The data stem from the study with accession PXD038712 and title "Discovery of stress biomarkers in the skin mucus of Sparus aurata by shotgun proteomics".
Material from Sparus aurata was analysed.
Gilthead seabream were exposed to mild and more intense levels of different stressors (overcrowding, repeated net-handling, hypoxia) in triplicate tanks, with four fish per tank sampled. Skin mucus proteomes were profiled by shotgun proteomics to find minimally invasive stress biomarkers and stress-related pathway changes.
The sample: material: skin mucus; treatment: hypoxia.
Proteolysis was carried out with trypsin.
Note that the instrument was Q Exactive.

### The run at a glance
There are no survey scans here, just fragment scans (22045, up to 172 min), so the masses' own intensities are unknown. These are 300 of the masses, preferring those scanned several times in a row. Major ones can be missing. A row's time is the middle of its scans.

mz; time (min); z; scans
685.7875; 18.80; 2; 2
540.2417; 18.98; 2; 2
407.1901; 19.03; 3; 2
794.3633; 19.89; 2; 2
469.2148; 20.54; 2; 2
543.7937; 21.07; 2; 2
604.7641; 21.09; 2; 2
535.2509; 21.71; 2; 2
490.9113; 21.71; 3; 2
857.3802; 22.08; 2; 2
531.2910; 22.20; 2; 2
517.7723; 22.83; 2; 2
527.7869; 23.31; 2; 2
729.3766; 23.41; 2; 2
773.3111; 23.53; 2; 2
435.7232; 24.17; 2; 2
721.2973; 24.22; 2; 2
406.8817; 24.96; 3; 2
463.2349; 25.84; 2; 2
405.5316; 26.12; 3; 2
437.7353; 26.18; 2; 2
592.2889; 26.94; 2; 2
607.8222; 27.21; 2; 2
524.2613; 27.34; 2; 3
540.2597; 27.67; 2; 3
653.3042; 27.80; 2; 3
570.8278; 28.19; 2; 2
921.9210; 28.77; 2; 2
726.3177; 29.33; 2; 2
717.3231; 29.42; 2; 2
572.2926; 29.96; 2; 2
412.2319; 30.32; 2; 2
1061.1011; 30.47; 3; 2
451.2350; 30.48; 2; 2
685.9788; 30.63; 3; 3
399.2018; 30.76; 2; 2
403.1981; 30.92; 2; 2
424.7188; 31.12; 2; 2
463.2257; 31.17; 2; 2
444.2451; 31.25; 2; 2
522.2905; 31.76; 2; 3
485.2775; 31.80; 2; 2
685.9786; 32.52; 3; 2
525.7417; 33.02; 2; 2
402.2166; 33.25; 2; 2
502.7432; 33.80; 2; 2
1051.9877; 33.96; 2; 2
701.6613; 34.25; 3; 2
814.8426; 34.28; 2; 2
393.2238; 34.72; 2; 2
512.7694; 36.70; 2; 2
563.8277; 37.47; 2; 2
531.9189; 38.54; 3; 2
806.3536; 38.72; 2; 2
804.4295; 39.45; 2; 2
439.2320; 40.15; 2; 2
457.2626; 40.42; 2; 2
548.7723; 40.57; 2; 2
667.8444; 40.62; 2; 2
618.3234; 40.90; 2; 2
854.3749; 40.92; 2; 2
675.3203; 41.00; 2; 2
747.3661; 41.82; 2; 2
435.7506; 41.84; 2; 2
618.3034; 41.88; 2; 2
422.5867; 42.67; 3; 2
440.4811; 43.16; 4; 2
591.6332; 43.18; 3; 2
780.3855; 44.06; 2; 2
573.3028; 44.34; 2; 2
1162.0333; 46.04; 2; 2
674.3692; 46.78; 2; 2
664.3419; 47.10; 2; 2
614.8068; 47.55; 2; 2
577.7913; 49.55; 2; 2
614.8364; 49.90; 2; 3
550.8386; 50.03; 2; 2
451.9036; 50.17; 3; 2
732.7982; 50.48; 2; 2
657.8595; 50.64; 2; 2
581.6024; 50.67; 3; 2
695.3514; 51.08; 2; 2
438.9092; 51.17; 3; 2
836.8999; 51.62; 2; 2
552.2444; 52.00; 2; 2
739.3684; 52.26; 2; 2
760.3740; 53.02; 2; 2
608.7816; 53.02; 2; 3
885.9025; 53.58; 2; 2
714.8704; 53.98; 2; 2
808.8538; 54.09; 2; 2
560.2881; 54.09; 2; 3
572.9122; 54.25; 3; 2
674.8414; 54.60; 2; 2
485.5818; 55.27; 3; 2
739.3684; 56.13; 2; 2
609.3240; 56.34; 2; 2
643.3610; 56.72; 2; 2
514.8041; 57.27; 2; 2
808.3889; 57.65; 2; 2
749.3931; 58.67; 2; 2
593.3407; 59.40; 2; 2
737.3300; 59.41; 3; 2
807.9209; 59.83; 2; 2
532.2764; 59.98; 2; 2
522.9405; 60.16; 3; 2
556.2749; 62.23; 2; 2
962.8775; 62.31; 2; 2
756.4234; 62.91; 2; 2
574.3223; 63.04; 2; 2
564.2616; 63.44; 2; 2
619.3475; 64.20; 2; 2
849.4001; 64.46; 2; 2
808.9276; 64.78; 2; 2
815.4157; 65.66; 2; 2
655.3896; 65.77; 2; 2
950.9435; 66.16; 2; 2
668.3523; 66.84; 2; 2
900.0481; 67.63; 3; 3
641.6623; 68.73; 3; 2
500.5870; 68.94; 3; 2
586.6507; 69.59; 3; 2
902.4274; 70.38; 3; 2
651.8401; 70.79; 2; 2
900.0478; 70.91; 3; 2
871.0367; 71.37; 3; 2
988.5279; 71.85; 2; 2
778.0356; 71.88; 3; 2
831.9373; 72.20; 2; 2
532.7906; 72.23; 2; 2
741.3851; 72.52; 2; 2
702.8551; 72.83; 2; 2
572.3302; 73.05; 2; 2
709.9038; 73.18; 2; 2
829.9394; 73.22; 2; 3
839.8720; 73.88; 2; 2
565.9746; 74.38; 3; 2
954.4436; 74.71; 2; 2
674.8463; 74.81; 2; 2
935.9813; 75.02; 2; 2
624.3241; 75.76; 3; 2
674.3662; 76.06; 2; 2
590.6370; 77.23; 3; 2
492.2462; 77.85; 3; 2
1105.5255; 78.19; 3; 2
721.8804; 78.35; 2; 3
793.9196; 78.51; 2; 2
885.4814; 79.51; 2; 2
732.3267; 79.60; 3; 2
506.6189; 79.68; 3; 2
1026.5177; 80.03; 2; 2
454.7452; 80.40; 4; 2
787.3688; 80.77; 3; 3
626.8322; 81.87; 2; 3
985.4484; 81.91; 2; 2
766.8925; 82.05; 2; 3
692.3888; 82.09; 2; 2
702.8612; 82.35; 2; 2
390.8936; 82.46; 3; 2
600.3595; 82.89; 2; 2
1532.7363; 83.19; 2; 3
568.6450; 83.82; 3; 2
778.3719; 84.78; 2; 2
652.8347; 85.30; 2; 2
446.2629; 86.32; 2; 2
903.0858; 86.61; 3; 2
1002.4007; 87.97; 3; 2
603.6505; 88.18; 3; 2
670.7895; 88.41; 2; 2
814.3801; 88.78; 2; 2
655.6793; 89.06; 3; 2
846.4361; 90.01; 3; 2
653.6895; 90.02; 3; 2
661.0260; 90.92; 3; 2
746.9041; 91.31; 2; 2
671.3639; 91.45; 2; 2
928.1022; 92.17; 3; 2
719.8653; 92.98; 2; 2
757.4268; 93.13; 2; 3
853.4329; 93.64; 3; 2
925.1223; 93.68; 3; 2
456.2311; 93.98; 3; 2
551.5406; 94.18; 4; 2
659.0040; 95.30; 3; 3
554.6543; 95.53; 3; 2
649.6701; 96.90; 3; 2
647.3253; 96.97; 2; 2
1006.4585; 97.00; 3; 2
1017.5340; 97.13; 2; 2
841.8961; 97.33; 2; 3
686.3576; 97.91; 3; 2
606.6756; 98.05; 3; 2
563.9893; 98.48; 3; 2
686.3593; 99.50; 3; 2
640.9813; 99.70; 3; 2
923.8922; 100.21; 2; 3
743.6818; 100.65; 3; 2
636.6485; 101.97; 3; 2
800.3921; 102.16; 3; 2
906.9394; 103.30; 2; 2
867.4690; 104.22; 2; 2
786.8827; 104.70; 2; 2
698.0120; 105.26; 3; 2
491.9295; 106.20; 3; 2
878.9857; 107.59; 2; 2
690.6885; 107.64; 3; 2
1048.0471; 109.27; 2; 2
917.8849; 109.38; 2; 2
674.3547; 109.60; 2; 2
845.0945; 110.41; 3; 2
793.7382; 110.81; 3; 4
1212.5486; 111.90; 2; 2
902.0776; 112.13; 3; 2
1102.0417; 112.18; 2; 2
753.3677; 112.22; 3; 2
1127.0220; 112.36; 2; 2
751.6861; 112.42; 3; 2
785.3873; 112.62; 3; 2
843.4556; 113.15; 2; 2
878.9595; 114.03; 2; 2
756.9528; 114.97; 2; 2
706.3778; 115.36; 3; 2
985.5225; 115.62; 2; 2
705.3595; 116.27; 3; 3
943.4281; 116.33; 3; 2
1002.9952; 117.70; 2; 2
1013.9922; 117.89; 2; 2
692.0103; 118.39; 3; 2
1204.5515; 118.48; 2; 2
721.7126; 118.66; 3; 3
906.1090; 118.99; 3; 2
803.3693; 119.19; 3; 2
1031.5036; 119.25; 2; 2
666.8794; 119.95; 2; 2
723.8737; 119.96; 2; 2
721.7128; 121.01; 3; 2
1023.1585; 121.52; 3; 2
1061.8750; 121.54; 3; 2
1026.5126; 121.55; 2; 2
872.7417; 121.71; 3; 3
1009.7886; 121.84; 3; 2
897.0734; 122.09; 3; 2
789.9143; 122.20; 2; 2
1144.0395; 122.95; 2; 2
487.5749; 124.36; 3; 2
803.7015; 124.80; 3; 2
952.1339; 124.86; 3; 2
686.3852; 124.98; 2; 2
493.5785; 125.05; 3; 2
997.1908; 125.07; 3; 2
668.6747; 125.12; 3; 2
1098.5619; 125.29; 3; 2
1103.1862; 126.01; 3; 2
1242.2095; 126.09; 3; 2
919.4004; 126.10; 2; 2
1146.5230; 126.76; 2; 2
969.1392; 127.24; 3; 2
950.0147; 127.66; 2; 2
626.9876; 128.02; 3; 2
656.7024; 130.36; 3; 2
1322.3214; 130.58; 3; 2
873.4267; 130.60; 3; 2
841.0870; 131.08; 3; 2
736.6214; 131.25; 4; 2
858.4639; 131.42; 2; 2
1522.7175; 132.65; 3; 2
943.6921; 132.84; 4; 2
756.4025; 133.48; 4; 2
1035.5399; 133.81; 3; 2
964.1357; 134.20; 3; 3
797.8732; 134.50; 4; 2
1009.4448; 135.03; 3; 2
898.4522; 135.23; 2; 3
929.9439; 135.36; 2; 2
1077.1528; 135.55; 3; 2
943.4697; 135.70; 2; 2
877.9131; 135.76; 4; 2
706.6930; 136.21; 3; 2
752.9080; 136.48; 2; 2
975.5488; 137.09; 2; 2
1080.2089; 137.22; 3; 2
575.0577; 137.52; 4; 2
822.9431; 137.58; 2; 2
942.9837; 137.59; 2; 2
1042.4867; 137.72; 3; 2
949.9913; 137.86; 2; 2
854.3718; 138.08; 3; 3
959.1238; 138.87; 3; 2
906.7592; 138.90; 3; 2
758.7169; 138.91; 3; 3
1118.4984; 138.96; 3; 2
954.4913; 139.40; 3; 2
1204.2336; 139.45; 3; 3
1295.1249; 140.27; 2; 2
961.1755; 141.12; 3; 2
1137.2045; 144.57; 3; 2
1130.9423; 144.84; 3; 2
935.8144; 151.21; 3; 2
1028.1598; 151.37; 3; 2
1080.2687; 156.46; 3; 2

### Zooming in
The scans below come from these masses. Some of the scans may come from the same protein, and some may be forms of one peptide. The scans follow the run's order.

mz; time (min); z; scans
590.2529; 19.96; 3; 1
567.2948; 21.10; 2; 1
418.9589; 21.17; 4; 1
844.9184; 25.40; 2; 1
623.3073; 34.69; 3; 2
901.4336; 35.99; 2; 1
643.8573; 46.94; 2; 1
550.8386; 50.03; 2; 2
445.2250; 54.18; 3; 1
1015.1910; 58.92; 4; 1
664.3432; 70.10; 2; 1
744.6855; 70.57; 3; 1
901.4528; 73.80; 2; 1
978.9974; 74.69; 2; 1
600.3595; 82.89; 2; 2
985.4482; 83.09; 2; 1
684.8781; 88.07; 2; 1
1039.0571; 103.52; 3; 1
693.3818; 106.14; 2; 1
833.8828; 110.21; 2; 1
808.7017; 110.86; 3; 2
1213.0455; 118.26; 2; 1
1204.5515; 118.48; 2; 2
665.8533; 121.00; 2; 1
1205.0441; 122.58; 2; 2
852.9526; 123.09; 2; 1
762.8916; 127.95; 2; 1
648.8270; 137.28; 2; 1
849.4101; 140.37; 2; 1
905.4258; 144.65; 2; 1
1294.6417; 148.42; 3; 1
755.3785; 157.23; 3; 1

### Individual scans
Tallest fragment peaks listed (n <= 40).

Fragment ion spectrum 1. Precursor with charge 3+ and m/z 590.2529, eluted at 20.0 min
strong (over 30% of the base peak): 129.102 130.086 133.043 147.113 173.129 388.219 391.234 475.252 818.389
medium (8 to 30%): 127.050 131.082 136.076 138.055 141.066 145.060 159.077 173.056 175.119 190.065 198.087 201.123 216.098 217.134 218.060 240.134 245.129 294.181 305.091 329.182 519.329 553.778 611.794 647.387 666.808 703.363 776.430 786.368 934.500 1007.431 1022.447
Shortlist: {"C[Carbamidomethyl]GSDQDGDGTEQKPFK": "99%"}
Labelled peaks: y1-H2O = 129.102 | y3 = 391.234 | y1 = 147.113 | y1-NH3 = 130.086 | a1 = 133.043 | b2 = 218.060 | y6 = 776.430 | b3 = 305.091 | y2 = 294.181 | a2 = 190.065 | y5 = 647.387 | y10 2+ = 553.778 | y12-NH3 2+ = 666.808 | y8 = 934.500 | y4 = 519.329

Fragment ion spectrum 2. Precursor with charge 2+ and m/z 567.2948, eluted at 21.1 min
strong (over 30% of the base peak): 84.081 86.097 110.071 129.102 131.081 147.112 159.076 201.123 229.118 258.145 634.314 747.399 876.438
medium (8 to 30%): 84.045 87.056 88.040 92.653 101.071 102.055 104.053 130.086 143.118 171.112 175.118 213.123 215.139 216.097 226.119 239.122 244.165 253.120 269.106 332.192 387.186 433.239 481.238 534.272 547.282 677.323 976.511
Shortlist: {"SAVELSNTNAK": "99%"}
Labelled peaks: b2 = 159.076 | y1-H2O = 129.102 | a2 = 131.081 | y6 = 634.314 | y7 = 747.399 | VE internal = 229.118 | immonium K-NH3 = 84.081 | immonium L/I = 86.097 | b3 = 258.145 | y2-NH3 = 201.123 | y8 = 876.438 | y1 = 147.112 | immonium E = 102.055 | y5 = 547.282 | y1-NH3 = 130.086 | immonium E-H2O = 84.045 | y4 = 433.239 | AV-CO internal = 143.118 | b4 = 387.186 | y3 = 332.192 | immonium N = 87.056 | AV internal = 171.112 | NT internal = 216.097

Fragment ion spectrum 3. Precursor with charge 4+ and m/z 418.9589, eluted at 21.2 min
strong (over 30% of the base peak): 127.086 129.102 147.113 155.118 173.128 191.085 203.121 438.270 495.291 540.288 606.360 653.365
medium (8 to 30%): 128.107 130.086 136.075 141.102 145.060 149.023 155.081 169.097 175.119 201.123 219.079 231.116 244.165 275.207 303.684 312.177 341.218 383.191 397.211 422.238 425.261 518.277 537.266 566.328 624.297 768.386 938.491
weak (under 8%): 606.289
Shortlist: {"TVSGSGHQEHIDIHR": "90%"}
Labelled peaks: a2 = 173.128 | y4 = 540.288 | y1 = 175.119 | y3 = 425.261 | b2 = 201.123 | y2 = 312.177

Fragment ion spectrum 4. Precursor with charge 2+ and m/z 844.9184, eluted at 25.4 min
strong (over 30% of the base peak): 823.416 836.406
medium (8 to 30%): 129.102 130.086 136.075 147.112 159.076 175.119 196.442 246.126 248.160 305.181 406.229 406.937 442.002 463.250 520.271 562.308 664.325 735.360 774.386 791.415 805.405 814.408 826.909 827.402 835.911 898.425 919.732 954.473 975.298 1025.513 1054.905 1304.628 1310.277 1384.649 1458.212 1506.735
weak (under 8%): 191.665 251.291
Shortlist: {"R[Deamidated]GYARSVYAGSGGTGTK": "70%", "RGYAR[Deamidated]SVYAGSGGTGTK": "20%"}
These differ only in where the modification sits.
Labelled peaks under the best match: parent-NH3 2+ = 836.406 | y1-H2O = 129.102 | y8 = 664.325 | y1-NH3 = 130.086 | b9 = 1025.513 | y10 = 898.425 | y3 = 305.181 | b7 = 791.415 | y1 = 147.112 | y6 = 520.271 | b8 = 954.473 | y2 = 248.160 | b7-NH3 = 774.386 | parent-H2O 2+ = 835.911 | y5 = 463.250 | y9 = 735.360 | b14 = 1384.649 | y4 = 406.229 | GT internal = 159.076 | immonium Y = 136.075

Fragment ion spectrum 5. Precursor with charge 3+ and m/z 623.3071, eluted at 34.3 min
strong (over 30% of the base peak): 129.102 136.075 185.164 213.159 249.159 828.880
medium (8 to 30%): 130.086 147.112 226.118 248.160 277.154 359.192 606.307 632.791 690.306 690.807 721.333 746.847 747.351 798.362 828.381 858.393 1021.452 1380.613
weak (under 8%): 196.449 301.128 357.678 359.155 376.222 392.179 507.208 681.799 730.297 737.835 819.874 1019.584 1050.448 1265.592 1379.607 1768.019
Shortlist: {"VIYLDDKYHDTQETK": "99%"}
Labelled peaks: a2 = 185.164 | immonium Y = 136.075 | y1-H2O = 129.102 | b2 = 213.159 | IY-CO internal = 249.159 | y2 = 248.160 | y7 = 858.393 | y6 = 721.333 | y11 2+ M+1 = 690.807 | y13 2+ = 828.381 | y8 = 1021.452 | y1-NH3 = 130.086 | y11 2+ = 690.306 | y1 = 147.112 | y5 = 606.307 | IY internal = 277.154 | y12 2+ M+1 = 747.351 | y10 2+ = 632.791 | y12 2+ = 746.847 | y3-H2O = 359.192 | y11 = 1379.607 | b3 = 376.222 | YLDD internal = 507.208 | DDK internal = 359.155 | YH internal = 301.128 | YLD internal = 392.179

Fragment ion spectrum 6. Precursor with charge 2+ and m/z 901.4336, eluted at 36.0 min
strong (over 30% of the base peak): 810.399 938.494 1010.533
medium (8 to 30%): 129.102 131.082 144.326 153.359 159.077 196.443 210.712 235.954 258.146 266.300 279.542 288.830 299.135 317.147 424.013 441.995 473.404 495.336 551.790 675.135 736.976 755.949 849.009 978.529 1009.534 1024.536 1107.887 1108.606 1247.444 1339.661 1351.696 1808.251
Shortlist: {"SAGTFDDVAKPTSSYQK": "90%"}
Labelled peaks: y7 = 810.399 | y8 = 938.494 | b2 = 159.077 | y9 = 1009.534 | y2-NH3 = 258.146 | a2 = 131.082 | y1-H2O = 129.102 | y10 = 1108.606 | b4 = 317.147 | b4-H2O = 299.135

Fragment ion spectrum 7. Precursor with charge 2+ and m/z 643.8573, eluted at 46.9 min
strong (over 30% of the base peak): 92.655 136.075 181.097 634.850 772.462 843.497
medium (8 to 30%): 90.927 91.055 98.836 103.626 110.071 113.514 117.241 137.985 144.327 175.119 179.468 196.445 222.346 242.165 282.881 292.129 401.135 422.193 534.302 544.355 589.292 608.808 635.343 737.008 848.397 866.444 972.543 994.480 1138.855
Shortlist: {"QSVEADIAGLKR": "90%"}
Labelled peaks: parent-H2O 2+ = 634.850 | y8 = 843.497 | y7 = 772.462 | y1 = 175.119 | y5 = 544.355 | y9 = 972.543 | parent-NH3 2+ = 635.343

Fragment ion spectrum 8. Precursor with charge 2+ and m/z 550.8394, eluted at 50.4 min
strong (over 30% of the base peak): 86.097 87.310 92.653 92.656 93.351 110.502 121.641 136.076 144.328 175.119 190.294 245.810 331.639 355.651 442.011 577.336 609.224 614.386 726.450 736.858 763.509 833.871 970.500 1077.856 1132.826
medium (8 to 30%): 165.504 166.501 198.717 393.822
Shortlist: not identified

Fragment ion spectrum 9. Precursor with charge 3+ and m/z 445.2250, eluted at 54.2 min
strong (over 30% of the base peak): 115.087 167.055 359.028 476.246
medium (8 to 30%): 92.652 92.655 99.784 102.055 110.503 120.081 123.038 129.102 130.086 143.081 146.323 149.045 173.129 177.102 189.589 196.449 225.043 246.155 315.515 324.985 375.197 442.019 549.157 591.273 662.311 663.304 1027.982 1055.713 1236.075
Shortlist: {"ASLEGTLADTEAR": "90%"}
Labelled peaks: y4 = 476.246 | y2 = 246.155 | y5 = 591.273 | y3 = 375.197 | y6 = 662.311 | immonium E = 102.055

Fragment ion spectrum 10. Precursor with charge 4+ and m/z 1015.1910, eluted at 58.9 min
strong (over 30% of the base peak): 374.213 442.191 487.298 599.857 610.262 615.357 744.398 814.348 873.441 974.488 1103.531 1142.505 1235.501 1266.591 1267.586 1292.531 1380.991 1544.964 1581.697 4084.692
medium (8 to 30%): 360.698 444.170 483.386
Shortlist: {"SDPAAEQEASRPNTSYQDQSGEQGEEYETEEQLQAR": "90%"}
Labelled peaks: y8 = 974.488 | y4 = 487.298 | y3 = 374.213 | y7 = 873.441 | b11 = 1142.505 | y9 = 1103.531 | y6 = 744.398 | y5 = 615.357 | y10 M+1 = 1267.586 | y10 = 1266.591 | y13 = 1581.697 | b5 = 442.191 | EQGE internal = 444.170

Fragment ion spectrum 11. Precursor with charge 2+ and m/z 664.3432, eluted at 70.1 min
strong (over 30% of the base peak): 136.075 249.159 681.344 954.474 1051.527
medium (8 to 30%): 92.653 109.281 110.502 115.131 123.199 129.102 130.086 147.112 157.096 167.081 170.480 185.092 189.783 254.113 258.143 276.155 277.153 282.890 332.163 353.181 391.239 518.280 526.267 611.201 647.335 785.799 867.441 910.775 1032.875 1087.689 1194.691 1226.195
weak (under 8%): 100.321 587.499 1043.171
Shortlist: {"YLPSSVYLEEK": "99%"}
Labelled peaks: immonium Y = 136.075 | a2 = 249.159 | y9 = 1051.527 | y8 = 954.474 | y5 = 681.344 | y9 2+ = 526.267 | y7 = 867.441 | PS-CO internal = 157.096 | y1-H2O = 129.102 | PS internal = 185.092 | y4 = 518.280 | y1-NH3 = 130.086 | b2 = 277.153 | y2 = 276.155 | y1 = 147.112 | y2-H2O = 258.143 | b6 = 647.335 | PS-H2O internal = 167.081

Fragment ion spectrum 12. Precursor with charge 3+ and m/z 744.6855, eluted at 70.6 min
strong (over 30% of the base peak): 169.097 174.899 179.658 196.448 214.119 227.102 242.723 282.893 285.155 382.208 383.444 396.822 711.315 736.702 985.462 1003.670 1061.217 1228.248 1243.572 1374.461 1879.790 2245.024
Shortlist: {"AAAAAAAAPPEPEEPFDNTTYK": "60%"}
Labelled peaks: y8 = 985.462 | b4 = 285.155 | y10 = 1243.572 | b3 = 214.119

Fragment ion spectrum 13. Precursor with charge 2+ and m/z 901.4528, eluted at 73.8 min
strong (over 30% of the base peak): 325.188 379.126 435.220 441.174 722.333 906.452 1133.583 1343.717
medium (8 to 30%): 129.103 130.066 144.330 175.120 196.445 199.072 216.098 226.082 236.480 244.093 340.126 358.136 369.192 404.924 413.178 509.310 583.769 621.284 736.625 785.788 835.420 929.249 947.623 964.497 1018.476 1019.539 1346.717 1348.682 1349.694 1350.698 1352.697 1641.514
Shortlist: {"ENNTPLNIAITGESGSGK": "99%"}
Labelled peaks: y14 = 1343.717 | y8 = 722.333 | y10 = 906.452 | PLN internal = 325.188 | b4-H2O = 441.174 | y5 = 435.220 | y12 = 1133.583 | a2 = 216.098 | y9 = 835.420 | y7 = 621.284 | b3-H2O = 340.126 | y11 = 1019.539 | b2-H2O = 226.082 | y1-H2O = 129.103 | b3 = 358.136 | PLNIA internal = 509.310 | b2 = 244.093

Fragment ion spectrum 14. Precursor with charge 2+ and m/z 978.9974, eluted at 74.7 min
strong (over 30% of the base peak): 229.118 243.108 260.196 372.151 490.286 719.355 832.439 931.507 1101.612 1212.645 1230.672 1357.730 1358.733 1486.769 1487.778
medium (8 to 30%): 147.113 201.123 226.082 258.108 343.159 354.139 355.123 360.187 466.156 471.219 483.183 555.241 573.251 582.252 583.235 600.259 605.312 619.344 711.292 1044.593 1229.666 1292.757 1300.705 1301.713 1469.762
Shortlist: {"VENQEGAQGLVINDTELK": "99%"}
Labelled peaks: y10 = 1101.612 | y7 = 832.439 | y6 = 719.355 | y13 M+1 = 1358.733 | y13 = 1357.730 | y8 = 931.507 | NQ internal = 243.108 | b2 = 229.118 | y14 M+1 = 1487.778 | y11-NH3 = 1212.645 | y4 = 490.286 | ENQ internal = 372.151 | y11 M+1 = 1230.672 | y14 = 1486.769 | y2 = 260.196 | y11 = 1229.666 | a2 = 201.123 | y5 = 605.312 | y9 = 1044.593 | b4 = 471.219 | b3 = 343.159 | b5 = 600.259 | y12 M+1 = 1301.713 | y1 = 147.113 | y12 = 1300.705 | QE internal = 258.108 | ENQ-H2O internal = 354.139 | b7-NH3 = 711.292 | b5-NH3 = 583.235 | b5-H2O = 582.252

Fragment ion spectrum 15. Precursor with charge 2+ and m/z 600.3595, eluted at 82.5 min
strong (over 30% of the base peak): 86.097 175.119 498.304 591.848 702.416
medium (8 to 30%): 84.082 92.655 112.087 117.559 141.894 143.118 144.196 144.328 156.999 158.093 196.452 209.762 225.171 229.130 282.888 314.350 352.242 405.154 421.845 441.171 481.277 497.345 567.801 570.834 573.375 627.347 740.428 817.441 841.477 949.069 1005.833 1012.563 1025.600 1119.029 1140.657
Shortlist: {"RLLDELTLAR": "99%"}
Labelled peaks: parent-NH3 2+ = 591.848 | immonium L/I = 86.097 | y1 = 175.119 | b4 = 498.304 | y6 = 702.416 | b5 = 627.347 | b7 = 841.477 | b9 = 1025.600 | y2-NH3 = 229.130 | y5 = 573.375 | b4-NH3 = 481.277 | b6 = 740.428 | immonium R-NH3 = 112.087 | y7 = 817.441 | y1-NH3 = 158.093

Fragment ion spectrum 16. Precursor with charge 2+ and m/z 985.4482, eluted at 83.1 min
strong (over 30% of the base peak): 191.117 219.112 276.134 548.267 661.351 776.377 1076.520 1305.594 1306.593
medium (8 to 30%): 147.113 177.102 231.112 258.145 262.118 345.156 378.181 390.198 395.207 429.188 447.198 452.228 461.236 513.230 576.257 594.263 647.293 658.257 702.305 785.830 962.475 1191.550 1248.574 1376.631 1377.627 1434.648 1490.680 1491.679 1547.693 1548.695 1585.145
Shortlist: unknown

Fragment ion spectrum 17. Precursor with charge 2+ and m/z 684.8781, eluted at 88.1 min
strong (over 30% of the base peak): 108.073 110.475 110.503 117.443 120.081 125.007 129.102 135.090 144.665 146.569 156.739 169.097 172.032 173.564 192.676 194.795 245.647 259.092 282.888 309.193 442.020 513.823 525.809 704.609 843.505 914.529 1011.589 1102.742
Shortlist: {"EEVPAGGILTGIGR": "90%"}
Labelled peaks: y11 = 1011.589 | y9 = 843.505 | b2 = 259.092 | y10 = 914.529

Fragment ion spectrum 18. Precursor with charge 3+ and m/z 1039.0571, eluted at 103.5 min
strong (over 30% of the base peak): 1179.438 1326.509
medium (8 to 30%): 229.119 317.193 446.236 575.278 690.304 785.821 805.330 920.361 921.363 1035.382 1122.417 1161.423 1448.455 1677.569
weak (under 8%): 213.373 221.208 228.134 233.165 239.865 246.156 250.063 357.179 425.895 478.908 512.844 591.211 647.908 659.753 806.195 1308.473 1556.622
Shortlist: {"QVENGDDDDDDDDIDLFGSDDDDEEAAR": "99%"}
Labelled peaks: y11 = 1179.438 | y12 = 1326.509 | y10 = 1122.417 | y5 = 575.278 | b13 = 1448.455 | y9 = 1035.382 | y3 = 317.193 | y7 = 805.330 | VE internal = 229.119 | y6 = 690.304 | y4 = 446.236 | y11-H2O = 1161.423 | y8 M+1 = 921.363 | y8 = 920.361 | b2 = 228.134 | y2 = 246.156 | b3 = 357.179

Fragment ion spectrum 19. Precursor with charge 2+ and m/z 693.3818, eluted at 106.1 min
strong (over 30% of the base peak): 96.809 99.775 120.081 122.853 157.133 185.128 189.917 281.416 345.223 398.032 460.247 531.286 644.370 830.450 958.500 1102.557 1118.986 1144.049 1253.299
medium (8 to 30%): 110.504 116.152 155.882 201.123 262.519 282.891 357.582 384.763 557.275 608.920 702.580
Shortlist: {"ALVSGQWLADAVR": "99%"}
Labelled peaks: b2 = 185.128 | y10 = 1102.557 | y7 = 830.450 | a2 = 157.133 | y6 = 644.370 | y5 = 531.286 | y3 = 345.223 | y8 = 958.500 | y4 = 460.247

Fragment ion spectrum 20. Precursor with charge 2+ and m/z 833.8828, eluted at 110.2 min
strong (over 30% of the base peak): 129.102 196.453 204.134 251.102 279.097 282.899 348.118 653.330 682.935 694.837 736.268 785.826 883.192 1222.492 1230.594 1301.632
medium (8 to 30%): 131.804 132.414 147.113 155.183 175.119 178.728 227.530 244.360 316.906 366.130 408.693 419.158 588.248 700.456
Shortlist: {"DYSAYEATIADLQGK plus a sodium ion in place of a proton (+21.982 Da), site not determined": "90%"}
Labelled peaks: b11 = 1222.492 | a2 = 251.102 | y1-H2O = 129.102 | y11 = 1230.594 | y13 2+ = 694.837 | b3-H2O = 348.118 | b2 = 279.097 | y2 = 204.134 | y12 = 1301.632 | b3 = 366.130 | y1 = 147.113 | b4-H2O = 419.158

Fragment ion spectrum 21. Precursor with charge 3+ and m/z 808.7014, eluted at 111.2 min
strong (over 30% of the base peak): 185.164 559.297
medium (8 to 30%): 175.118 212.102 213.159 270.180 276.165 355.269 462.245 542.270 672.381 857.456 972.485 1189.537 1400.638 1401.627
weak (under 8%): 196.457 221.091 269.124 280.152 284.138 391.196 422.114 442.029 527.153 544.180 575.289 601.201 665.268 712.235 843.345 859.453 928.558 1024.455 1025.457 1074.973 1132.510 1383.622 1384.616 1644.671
Shortlist: {"IVGIGYNC[Carbamidomethyl]M[Oxidation]PNGC[Carbamidomethyl]DGQLPWTR": "99%"}
Labelled peaks: y4 = 559.297 | a2 = 185.164 | y7 = 857.456 | b3 = 270.180 | y10 = 1189.537 | b2 = 213.159 | y5 = 672.381 | y8 = 972.485 | y12 = 1400.638 | y1 = 175.118 | y4-NH3 = 542.270 | y3 = 462.245 | y2 = 276.165 | PN internal = 212.102 | PNGC[Carbamidomethyl]D internal = 544.180 | y4 2+ = 280.152 | y9 = 1132.510 | PW internal = 284.138 | b9 = 1024.455 | PNG internal = 269.124 | GIGY internal = 391.196 | NC[Carbamidomethyl]M[Oxidation] internal = 422.114 | PNGC[Carbamidomethyl]DG internal = 601.201 | GY internal = 221.091

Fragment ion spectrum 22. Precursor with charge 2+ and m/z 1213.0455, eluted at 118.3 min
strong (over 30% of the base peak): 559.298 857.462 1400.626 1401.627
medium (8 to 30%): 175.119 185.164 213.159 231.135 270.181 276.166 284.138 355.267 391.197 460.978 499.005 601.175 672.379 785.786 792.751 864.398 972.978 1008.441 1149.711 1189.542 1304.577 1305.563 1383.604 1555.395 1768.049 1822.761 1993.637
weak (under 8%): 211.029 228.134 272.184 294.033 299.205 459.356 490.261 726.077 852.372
Compared with scan 21, this peptide measures about 0.99 Da heavier. The peaks in common include scan 21's b2, b3, y1, y2, y4, y5, y7 and y10. Moved by the same mass: scan 21's y12 to 1401.627.
Shortlist: {"IVGIGYNC[Carbamidomethyl]M[Oxidation]PN[Deamidated]GC[Carbamidomethyl]DGQLPWTR": "75%", "IVGIGYNC[Carbamidomethyl]M[Oxidation]PNGC[Carbamidomethyl]DGQLPWTR at M+1": "15%"}
The 1 Da shift has two readings: isotope or deamidation.
Labelled peaks under the best match: y4 = 559.298 | y12 = 1401.627 | y7 = 857.462 | y10 = 1189.542 | b3 = 270.181 | y5 = 672.379 | y11 = 1304.577 | y12-H2O = 1383.604 | b2 = 213.159 | y2 = 276.166 | GIGY internal = 391.197 | y1 = 175.119 | a2 = 185.164 | PW internal = 284.138 | GIG internal = 228.134

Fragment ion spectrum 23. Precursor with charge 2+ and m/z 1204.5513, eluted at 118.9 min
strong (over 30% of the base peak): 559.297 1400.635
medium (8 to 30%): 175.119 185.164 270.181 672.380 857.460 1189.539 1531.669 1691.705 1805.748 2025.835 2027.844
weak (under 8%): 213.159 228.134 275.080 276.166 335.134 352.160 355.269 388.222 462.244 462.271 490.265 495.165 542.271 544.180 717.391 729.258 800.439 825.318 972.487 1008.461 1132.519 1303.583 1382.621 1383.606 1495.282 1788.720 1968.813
Compared with scan 21, the neutral mass is about 15.99 Da lighter. Shared peaks include scan 21's y3, y4, y5, y7, y8, y9, y10 and y12. Moved by the same mass: scan 21's b9 to 1008.461.
Shortlist: {"IVGIGYNC[Carbamidomethyl]MPNGC[Carbamidomethyl]DGQLPWTR": "99%"}
Labelled peaks: y12 = 1400.635 | y4 = 559.297 | y7 = 857.460 | b3 = 270.181 | y5 = 672.380 | y13 = 1531.669 | y15 = 1805.748 | y14 = 1691.705 | y10 = 1189.539 | y17 = 2025.835 | a2 = 185.164 | y1 = 175.119 | y12-NH3 = 1383.606 | b2 = 213.159 | y2 = 276.166 | y11 = 1303.583 | y8 = 972.487 | y9 = 1132.519 | y16 = 1968.813 | GYNC[Carbamidomethyl] internal = 495.165 | NC[Carbamidomethyl] internal = 275.080 | y12-H2O = 1382.621 | y4-NH3 = 542.271 | b9 = 1008.461 | y3 = 462.244 | y15-NH3 = 1788.720 | PNGC[Carbamidomethyl]D internal = 544.180 | GIG internal = 228.134 | b7 = 717.391 | GYN internal = 335.134 | y6 = 800.439

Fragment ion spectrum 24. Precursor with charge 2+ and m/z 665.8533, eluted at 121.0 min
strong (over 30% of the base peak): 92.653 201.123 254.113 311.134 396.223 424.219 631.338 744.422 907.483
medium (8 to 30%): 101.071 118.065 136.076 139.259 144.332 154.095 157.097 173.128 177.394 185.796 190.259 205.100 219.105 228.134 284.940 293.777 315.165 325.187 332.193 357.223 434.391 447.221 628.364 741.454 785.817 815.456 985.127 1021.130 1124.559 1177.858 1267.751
Shortlist: {"VN[Ammonia-loss]GGIYLAIDNAK": "65%"}
Labelled peaks: b4 = 311.134 | y6 = 631.338 | y7 = 744.422 | a5 = 396.223 | b5 = 424.219 | b3 = 254.113 | y8 = 907.483 | y2-NH3 = 201.123 | y3-NH3 = 315.165 | y3 = 332.193 | immonium Y = 136.076 | GGI internal = 228.134 | y4 = 447.221

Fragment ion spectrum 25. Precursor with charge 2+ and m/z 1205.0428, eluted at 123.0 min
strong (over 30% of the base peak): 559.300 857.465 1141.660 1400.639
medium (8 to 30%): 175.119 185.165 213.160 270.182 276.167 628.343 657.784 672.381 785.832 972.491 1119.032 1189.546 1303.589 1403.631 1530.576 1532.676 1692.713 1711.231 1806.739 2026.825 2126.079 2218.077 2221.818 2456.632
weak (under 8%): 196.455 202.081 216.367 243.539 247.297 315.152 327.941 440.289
Shortlist: {"IVGIGYN[Deamidated]C[Carbamidomethyl]MPNGC[Carbamidomethyl]DGQLPWTR": "30%", "IVGIGYNC[Carbamidomethyl]MPN[Deamidated]GC[Carbamidomethyl]DGQLPWTR": "5%"}
These differ only in where the modification sits.
Labelled peaks under the best match: y4 = 559.300 | y12 = 1400.639 | y7 = 857.465 | y15 = 1806.739 | b3 = 270.182 | y10 = 1189.546 | y1 = 175.119 | y5 = 672.381 | y17 = 2026.825 | a2 = 185.165 | y2 = 276.167 | y11 = 1303.589 | b2 = 213.160 | y8 = 972.491 | b5 = 440.289

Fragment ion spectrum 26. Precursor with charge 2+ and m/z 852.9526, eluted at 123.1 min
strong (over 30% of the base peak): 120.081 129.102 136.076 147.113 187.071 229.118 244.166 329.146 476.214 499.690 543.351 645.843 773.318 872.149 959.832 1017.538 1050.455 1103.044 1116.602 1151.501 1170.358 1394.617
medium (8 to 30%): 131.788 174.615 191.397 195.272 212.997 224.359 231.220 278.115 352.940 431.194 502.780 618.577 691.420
Shortlist: {"DAAAFLVSC[Carbamidomethyl]QVPSLVK": "90%"}
Labelled peaks: y5 = 543.351 | b4 = 329.146 | y9 = 1017.538 | y10 = 1116.602 | y1 = 147.113 | b5 = 476.214 | immonium F = 120.081 | b2 = 187.071 | y1-H2O = 129.102

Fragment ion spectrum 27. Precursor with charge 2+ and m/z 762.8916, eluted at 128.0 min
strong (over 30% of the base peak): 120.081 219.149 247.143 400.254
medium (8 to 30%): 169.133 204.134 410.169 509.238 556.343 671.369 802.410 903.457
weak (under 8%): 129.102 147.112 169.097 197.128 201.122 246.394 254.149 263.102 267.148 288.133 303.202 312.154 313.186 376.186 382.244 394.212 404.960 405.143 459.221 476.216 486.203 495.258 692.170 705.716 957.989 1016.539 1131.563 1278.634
Shortlist: {"VFFDITMDGVPVGK": "99%"}
Labelled peaks: y4 = 400.254 | immonium F = 120.081 | a2 = 219.149 | b2 = 247.143 | y9 = 903.457 | y2 = 204.134 | FFD internal = 410.169 | y6 = 556.343 | b4 = 509.238 | VP-CO internal = 169.133 | y8 = 802.410 | y7 = 671.369 | y12 = 1278.634 | y4-H2O = 382.244 | y1-H2O = 129.102 | y10 = 1016.539 | y11 = 1131.563 | y3 = 303.202 | VP internal = 197.128 | FD internal = 263.102 | GVP internal = 254.149 | y1 = 147.112 | b3 = 394.212 | FDI internal = 376.186 | TMDG internal = 405.143

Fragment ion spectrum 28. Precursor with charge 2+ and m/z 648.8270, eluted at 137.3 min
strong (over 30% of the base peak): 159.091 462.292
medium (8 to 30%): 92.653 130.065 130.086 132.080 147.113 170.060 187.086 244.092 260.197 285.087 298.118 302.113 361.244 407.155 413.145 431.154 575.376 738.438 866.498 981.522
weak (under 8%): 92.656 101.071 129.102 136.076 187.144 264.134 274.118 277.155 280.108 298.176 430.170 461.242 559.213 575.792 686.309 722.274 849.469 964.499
Shortlist: {"[Acetyl]-SWDQYITTLK": "99%"}
Labelled peaks: immonium W = 159.091 | y4 = 462.292 | y6 = 738.438 | WD internal = 302.113 | y5 = 575.376 | y1 = 147.113 | y8 = 981.522 | y3 = 361.244 | b2-H2O = 298.118 | y2 = 260.197 | y7 = 866.498 | y1-NH3 = 130.086 | b3 = 431.154 | b3-H2O = 413.145 | DQ internal = 244.092 | DQY internal = 407.155 | WDQ internal = 430.170 | y1-H2O = 129.102 | y9-NH3 2+ = 575.792 | y7-NH3 = 849.469 | b5 = 722.274 | b4 = 559.213 | immonium Y = 136.076 | immonium Q = 101.071 | WD-CO internal = 274.118 | YI internal = 277.155 | y8-NH3 = 964.499

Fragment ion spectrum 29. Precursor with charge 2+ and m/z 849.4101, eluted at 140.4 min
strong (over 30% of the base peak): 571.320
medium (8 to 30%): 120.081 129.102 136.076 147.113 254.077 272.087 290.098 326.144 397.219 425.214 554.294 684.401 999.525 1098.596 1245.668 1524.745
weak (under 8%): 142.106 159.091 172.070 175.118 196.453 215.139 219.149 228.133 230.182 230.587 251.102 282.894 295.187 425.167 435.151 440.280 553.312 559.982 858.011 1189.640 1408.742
Shortlist: unassigned

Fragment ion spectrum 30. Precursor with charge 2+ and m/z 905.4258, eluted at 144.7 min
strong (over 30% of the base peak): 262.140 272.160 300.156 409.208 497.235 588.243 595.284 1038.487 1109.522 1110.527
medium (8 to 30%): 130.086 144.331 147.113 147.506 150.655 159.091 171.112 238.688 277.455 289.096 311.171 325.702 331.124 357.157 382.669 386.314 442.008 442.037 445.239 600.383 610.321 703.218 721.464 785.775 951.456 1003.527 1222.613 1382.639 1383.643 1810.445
Shortlist: {"[Acetyl]-SGLQC[Carbamidomethyl]LASENIWFDK": "99%"}
Labelled peaks: b3 = 300.156 | y4 = 595.284 | y2 = 262.140 | a3 = 272.160 | y3 = 409.208 | y8 = 1038.487 | b5 = 588.243 | y9 = 1109.522 | y1 = 147.113 | y1-NH3 = 130.086 | b12-H2O = 1383.643 | y10 = 1222.613 | SEN internal = 331.124 | GL internal = 171.112 | y7 = 951.456 | QC[Carbamidomethyl] internal = 289.096 | y11 = 1382.639 | immonium W = 159.091

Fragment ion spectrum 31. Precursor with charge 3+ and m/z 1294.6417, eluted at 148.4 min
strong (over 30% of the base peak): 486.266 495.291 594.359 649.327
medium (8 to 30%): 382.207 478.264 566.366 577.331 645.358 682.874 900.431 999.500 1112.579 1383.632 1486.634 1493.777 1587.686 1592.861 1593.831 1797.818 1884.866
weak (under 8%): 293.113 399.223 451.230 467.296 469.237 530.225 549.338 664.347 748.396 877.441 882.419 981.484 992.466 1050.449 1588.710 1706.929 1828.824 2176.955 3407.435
Shortlist: {"NPLGLVPTLETTAGEVIYESPITCDYLDEVYPQNK": "90%"}
Labelled peaks: y4 = 486.266 | y5 = 649.327 | b6 = 594.359 | b5 = 495.291 | y15 = 1797.818 | b6-NH3 = 577.331 | y16 = 1884.866 | b15 = 1493.777 | b5-NH3 = 478.264 | y13 = 1587.686 | y12 = 1486.634 | y11 = 1383.632 | a6 = 566.366 | b16 = 1592.861 | b4 = 382.207 | PITCD internal = 530.225 | y7 = 877.441 | y8 = 992.466 | y4-NH3 = 469.237 | y18 = 2176.955 | GEVI internal = 399.223 | YE internal = 293.113 | y6 = 748.396 | a5 = 467.296

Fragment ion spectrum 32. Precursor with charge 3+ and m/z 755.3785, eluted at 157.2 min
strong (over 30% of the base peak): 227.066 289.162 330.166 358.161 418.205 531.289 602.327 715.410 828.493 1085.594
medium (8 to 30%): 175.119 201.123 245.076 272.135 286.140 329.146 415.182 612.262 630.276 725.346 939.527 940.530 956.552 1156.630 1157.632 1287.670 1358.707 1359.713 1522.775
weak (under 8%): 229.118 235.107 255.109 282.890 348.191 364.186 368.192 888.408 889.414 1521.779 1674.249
Shortlist: unknown

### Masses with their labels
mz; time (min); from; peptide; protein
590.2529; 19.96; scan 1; C[Carbamidomethyl]GSDQDGDGTEQKPFK; NARS1
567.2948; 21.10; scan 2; SAVELSNTNAK; HOMER2
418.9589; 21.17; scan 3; TVSGSGHQEHIDIHR; CTTN
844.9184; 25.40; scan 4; R[Deamidated]GYARSVYAGSGGTGTK (site uncertain); krt94 (or a close relative)
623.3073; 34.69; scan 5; VIYLDDKYHDTQETK; Deoxycytidylate deaminase (A0A671W2G8)
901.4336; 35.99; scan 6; SAGTFDDVAKPTSSYQK; CTTN
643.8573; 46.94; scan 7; QSVEADIAGLKR; krt94 (or a close relative)
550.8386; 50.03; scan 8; not assigned; -
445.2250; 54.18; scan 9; ASLEGTLADTEAR; krt94 (or a close relative)
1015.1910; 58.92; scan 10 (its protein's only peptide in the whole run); SDPAAEQEASRPNTSYQDQSGEQGEEYETEEQLQAR; COQ9 (rests on one peptide)
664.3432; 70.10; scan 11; YLPSSVYLEEK; CORO7
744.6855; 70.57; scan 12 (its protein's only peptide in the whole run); AAAAAAAAPPEPEEPFDNTTYK (uncertain); NADH:ubiquinone oxidoreductase subunit V3 (A0A671TPW3), if the peptide is right (rests on one peptide)
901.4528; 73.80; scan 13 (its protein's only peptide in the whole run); ENNTPLNIAITGESGSGK; Interferon-inducible GTPase 5-like (A0A671U4T4) (rests on one peptide)
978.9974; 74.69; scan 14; VENQEGAQGLVINDTELK; CAP1
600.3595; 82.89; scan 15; RLLDELTLAR; krt94 (or a close relative)
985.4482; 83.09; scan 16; not assigned; -
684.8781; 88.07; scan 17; EEVPAGGILTGIGR; MCCC2
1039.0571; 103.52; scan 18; QVENGDDDDDDDDIDLFGSDDDDEEAAR; eef1da
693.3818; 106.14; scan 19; ALVSGQWLADAVR; TST
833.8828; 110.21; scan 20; DYSAYEATIADLQGK and a sodium ion in place of a proton (+21.982 Da), position not fixed by the fragments; krt94 (or a close relative)
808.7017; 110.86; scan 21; IVGIGYNC[Carbamidomethyl]M[Oxidation]PNGC[Carbamidomethyl]DGQLPWTR; Deoxycytidylate deaminase (A0A671W2G8)
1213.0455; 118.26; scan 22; IVGIGYNC[Carbamidomethyl]M[Oxidation]PN[Deamidated]GC[Carbamidomethyl]DGQLPWTR (uncertain); Deoxycytidylate deaminase (A0A671W2G8)
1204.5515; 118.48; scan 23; IVGIGYNC[Carbamidomethyl]MPNGC[Carbamidomethyl]DGQLPWTR; Deoxycytidylate deaminase (A0A671W2G8)
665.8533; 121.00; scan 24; VN[Ammonia-loss]GGIYLAIDNAK (uncertain); krt94 (or a close relative), if the peptide is right
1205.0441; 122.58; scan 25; IVGIGYN[Deamidated]C[Carbamidomethyl]MPNGC[Carbamidomethyl]DGQLPWTR (only a guess); Deoxycytidylate deaminase (A0A671W2G8), if the peptide is right
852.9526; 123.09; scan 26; DAAAFLVSC[Carbamidomethyl]QVPSLVK; CLUH
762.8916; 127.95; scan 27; VFFDITMDGVPVGK; Peptidyl-prolyl cis-trans isomerase (A0A671YJV0)
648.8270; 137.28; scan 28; [Acetyl]-SWDQYITTLK; Profilin (A0A671WUP5)
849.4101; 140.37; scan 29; not assigned; -
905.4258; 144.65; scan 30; [Acetyl]-SGLQC[Carbamidomethyl]LASENIWFDK; eef1da
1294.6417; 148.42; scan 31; NPLGLVPTLETTAGEVIYESPITCDYLDEVYPQNK; GSTO1
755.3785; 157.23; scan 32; not assigned; -

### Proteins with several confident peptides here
- Scans 3 and 6: 2 peptides of Cortactin (CTTN, A0A671XRS5). These scans cover residues 54-68 and 331-347 of its 528 residues.
- Scans 4, 7, 9, 15 and 20: 5 peptides of Keratin 15 (krt94, A0A671TYG0). These scans cover residues 36-52, 160-174, 211-231 and 352-364 of its 457 residues. Scan 24 may belong here too.
- Scans 5, 21, 22 and 23: 2 peptides of Deoxycytidylate deaminase (LOC115581070, A0A671W2G8). These scans cover residues 33-53 and 109-123 of its 141 residues. Scan 25 may belong here too.
- Scans 18 and 30: 2 peptides of Eukaryotic translation elongation factor 1 delta a (guanine nucleotide exchange protein) (eef1da, A0A671VK19). These scans cover residues 204-218 and 321-348 of its 456 residues.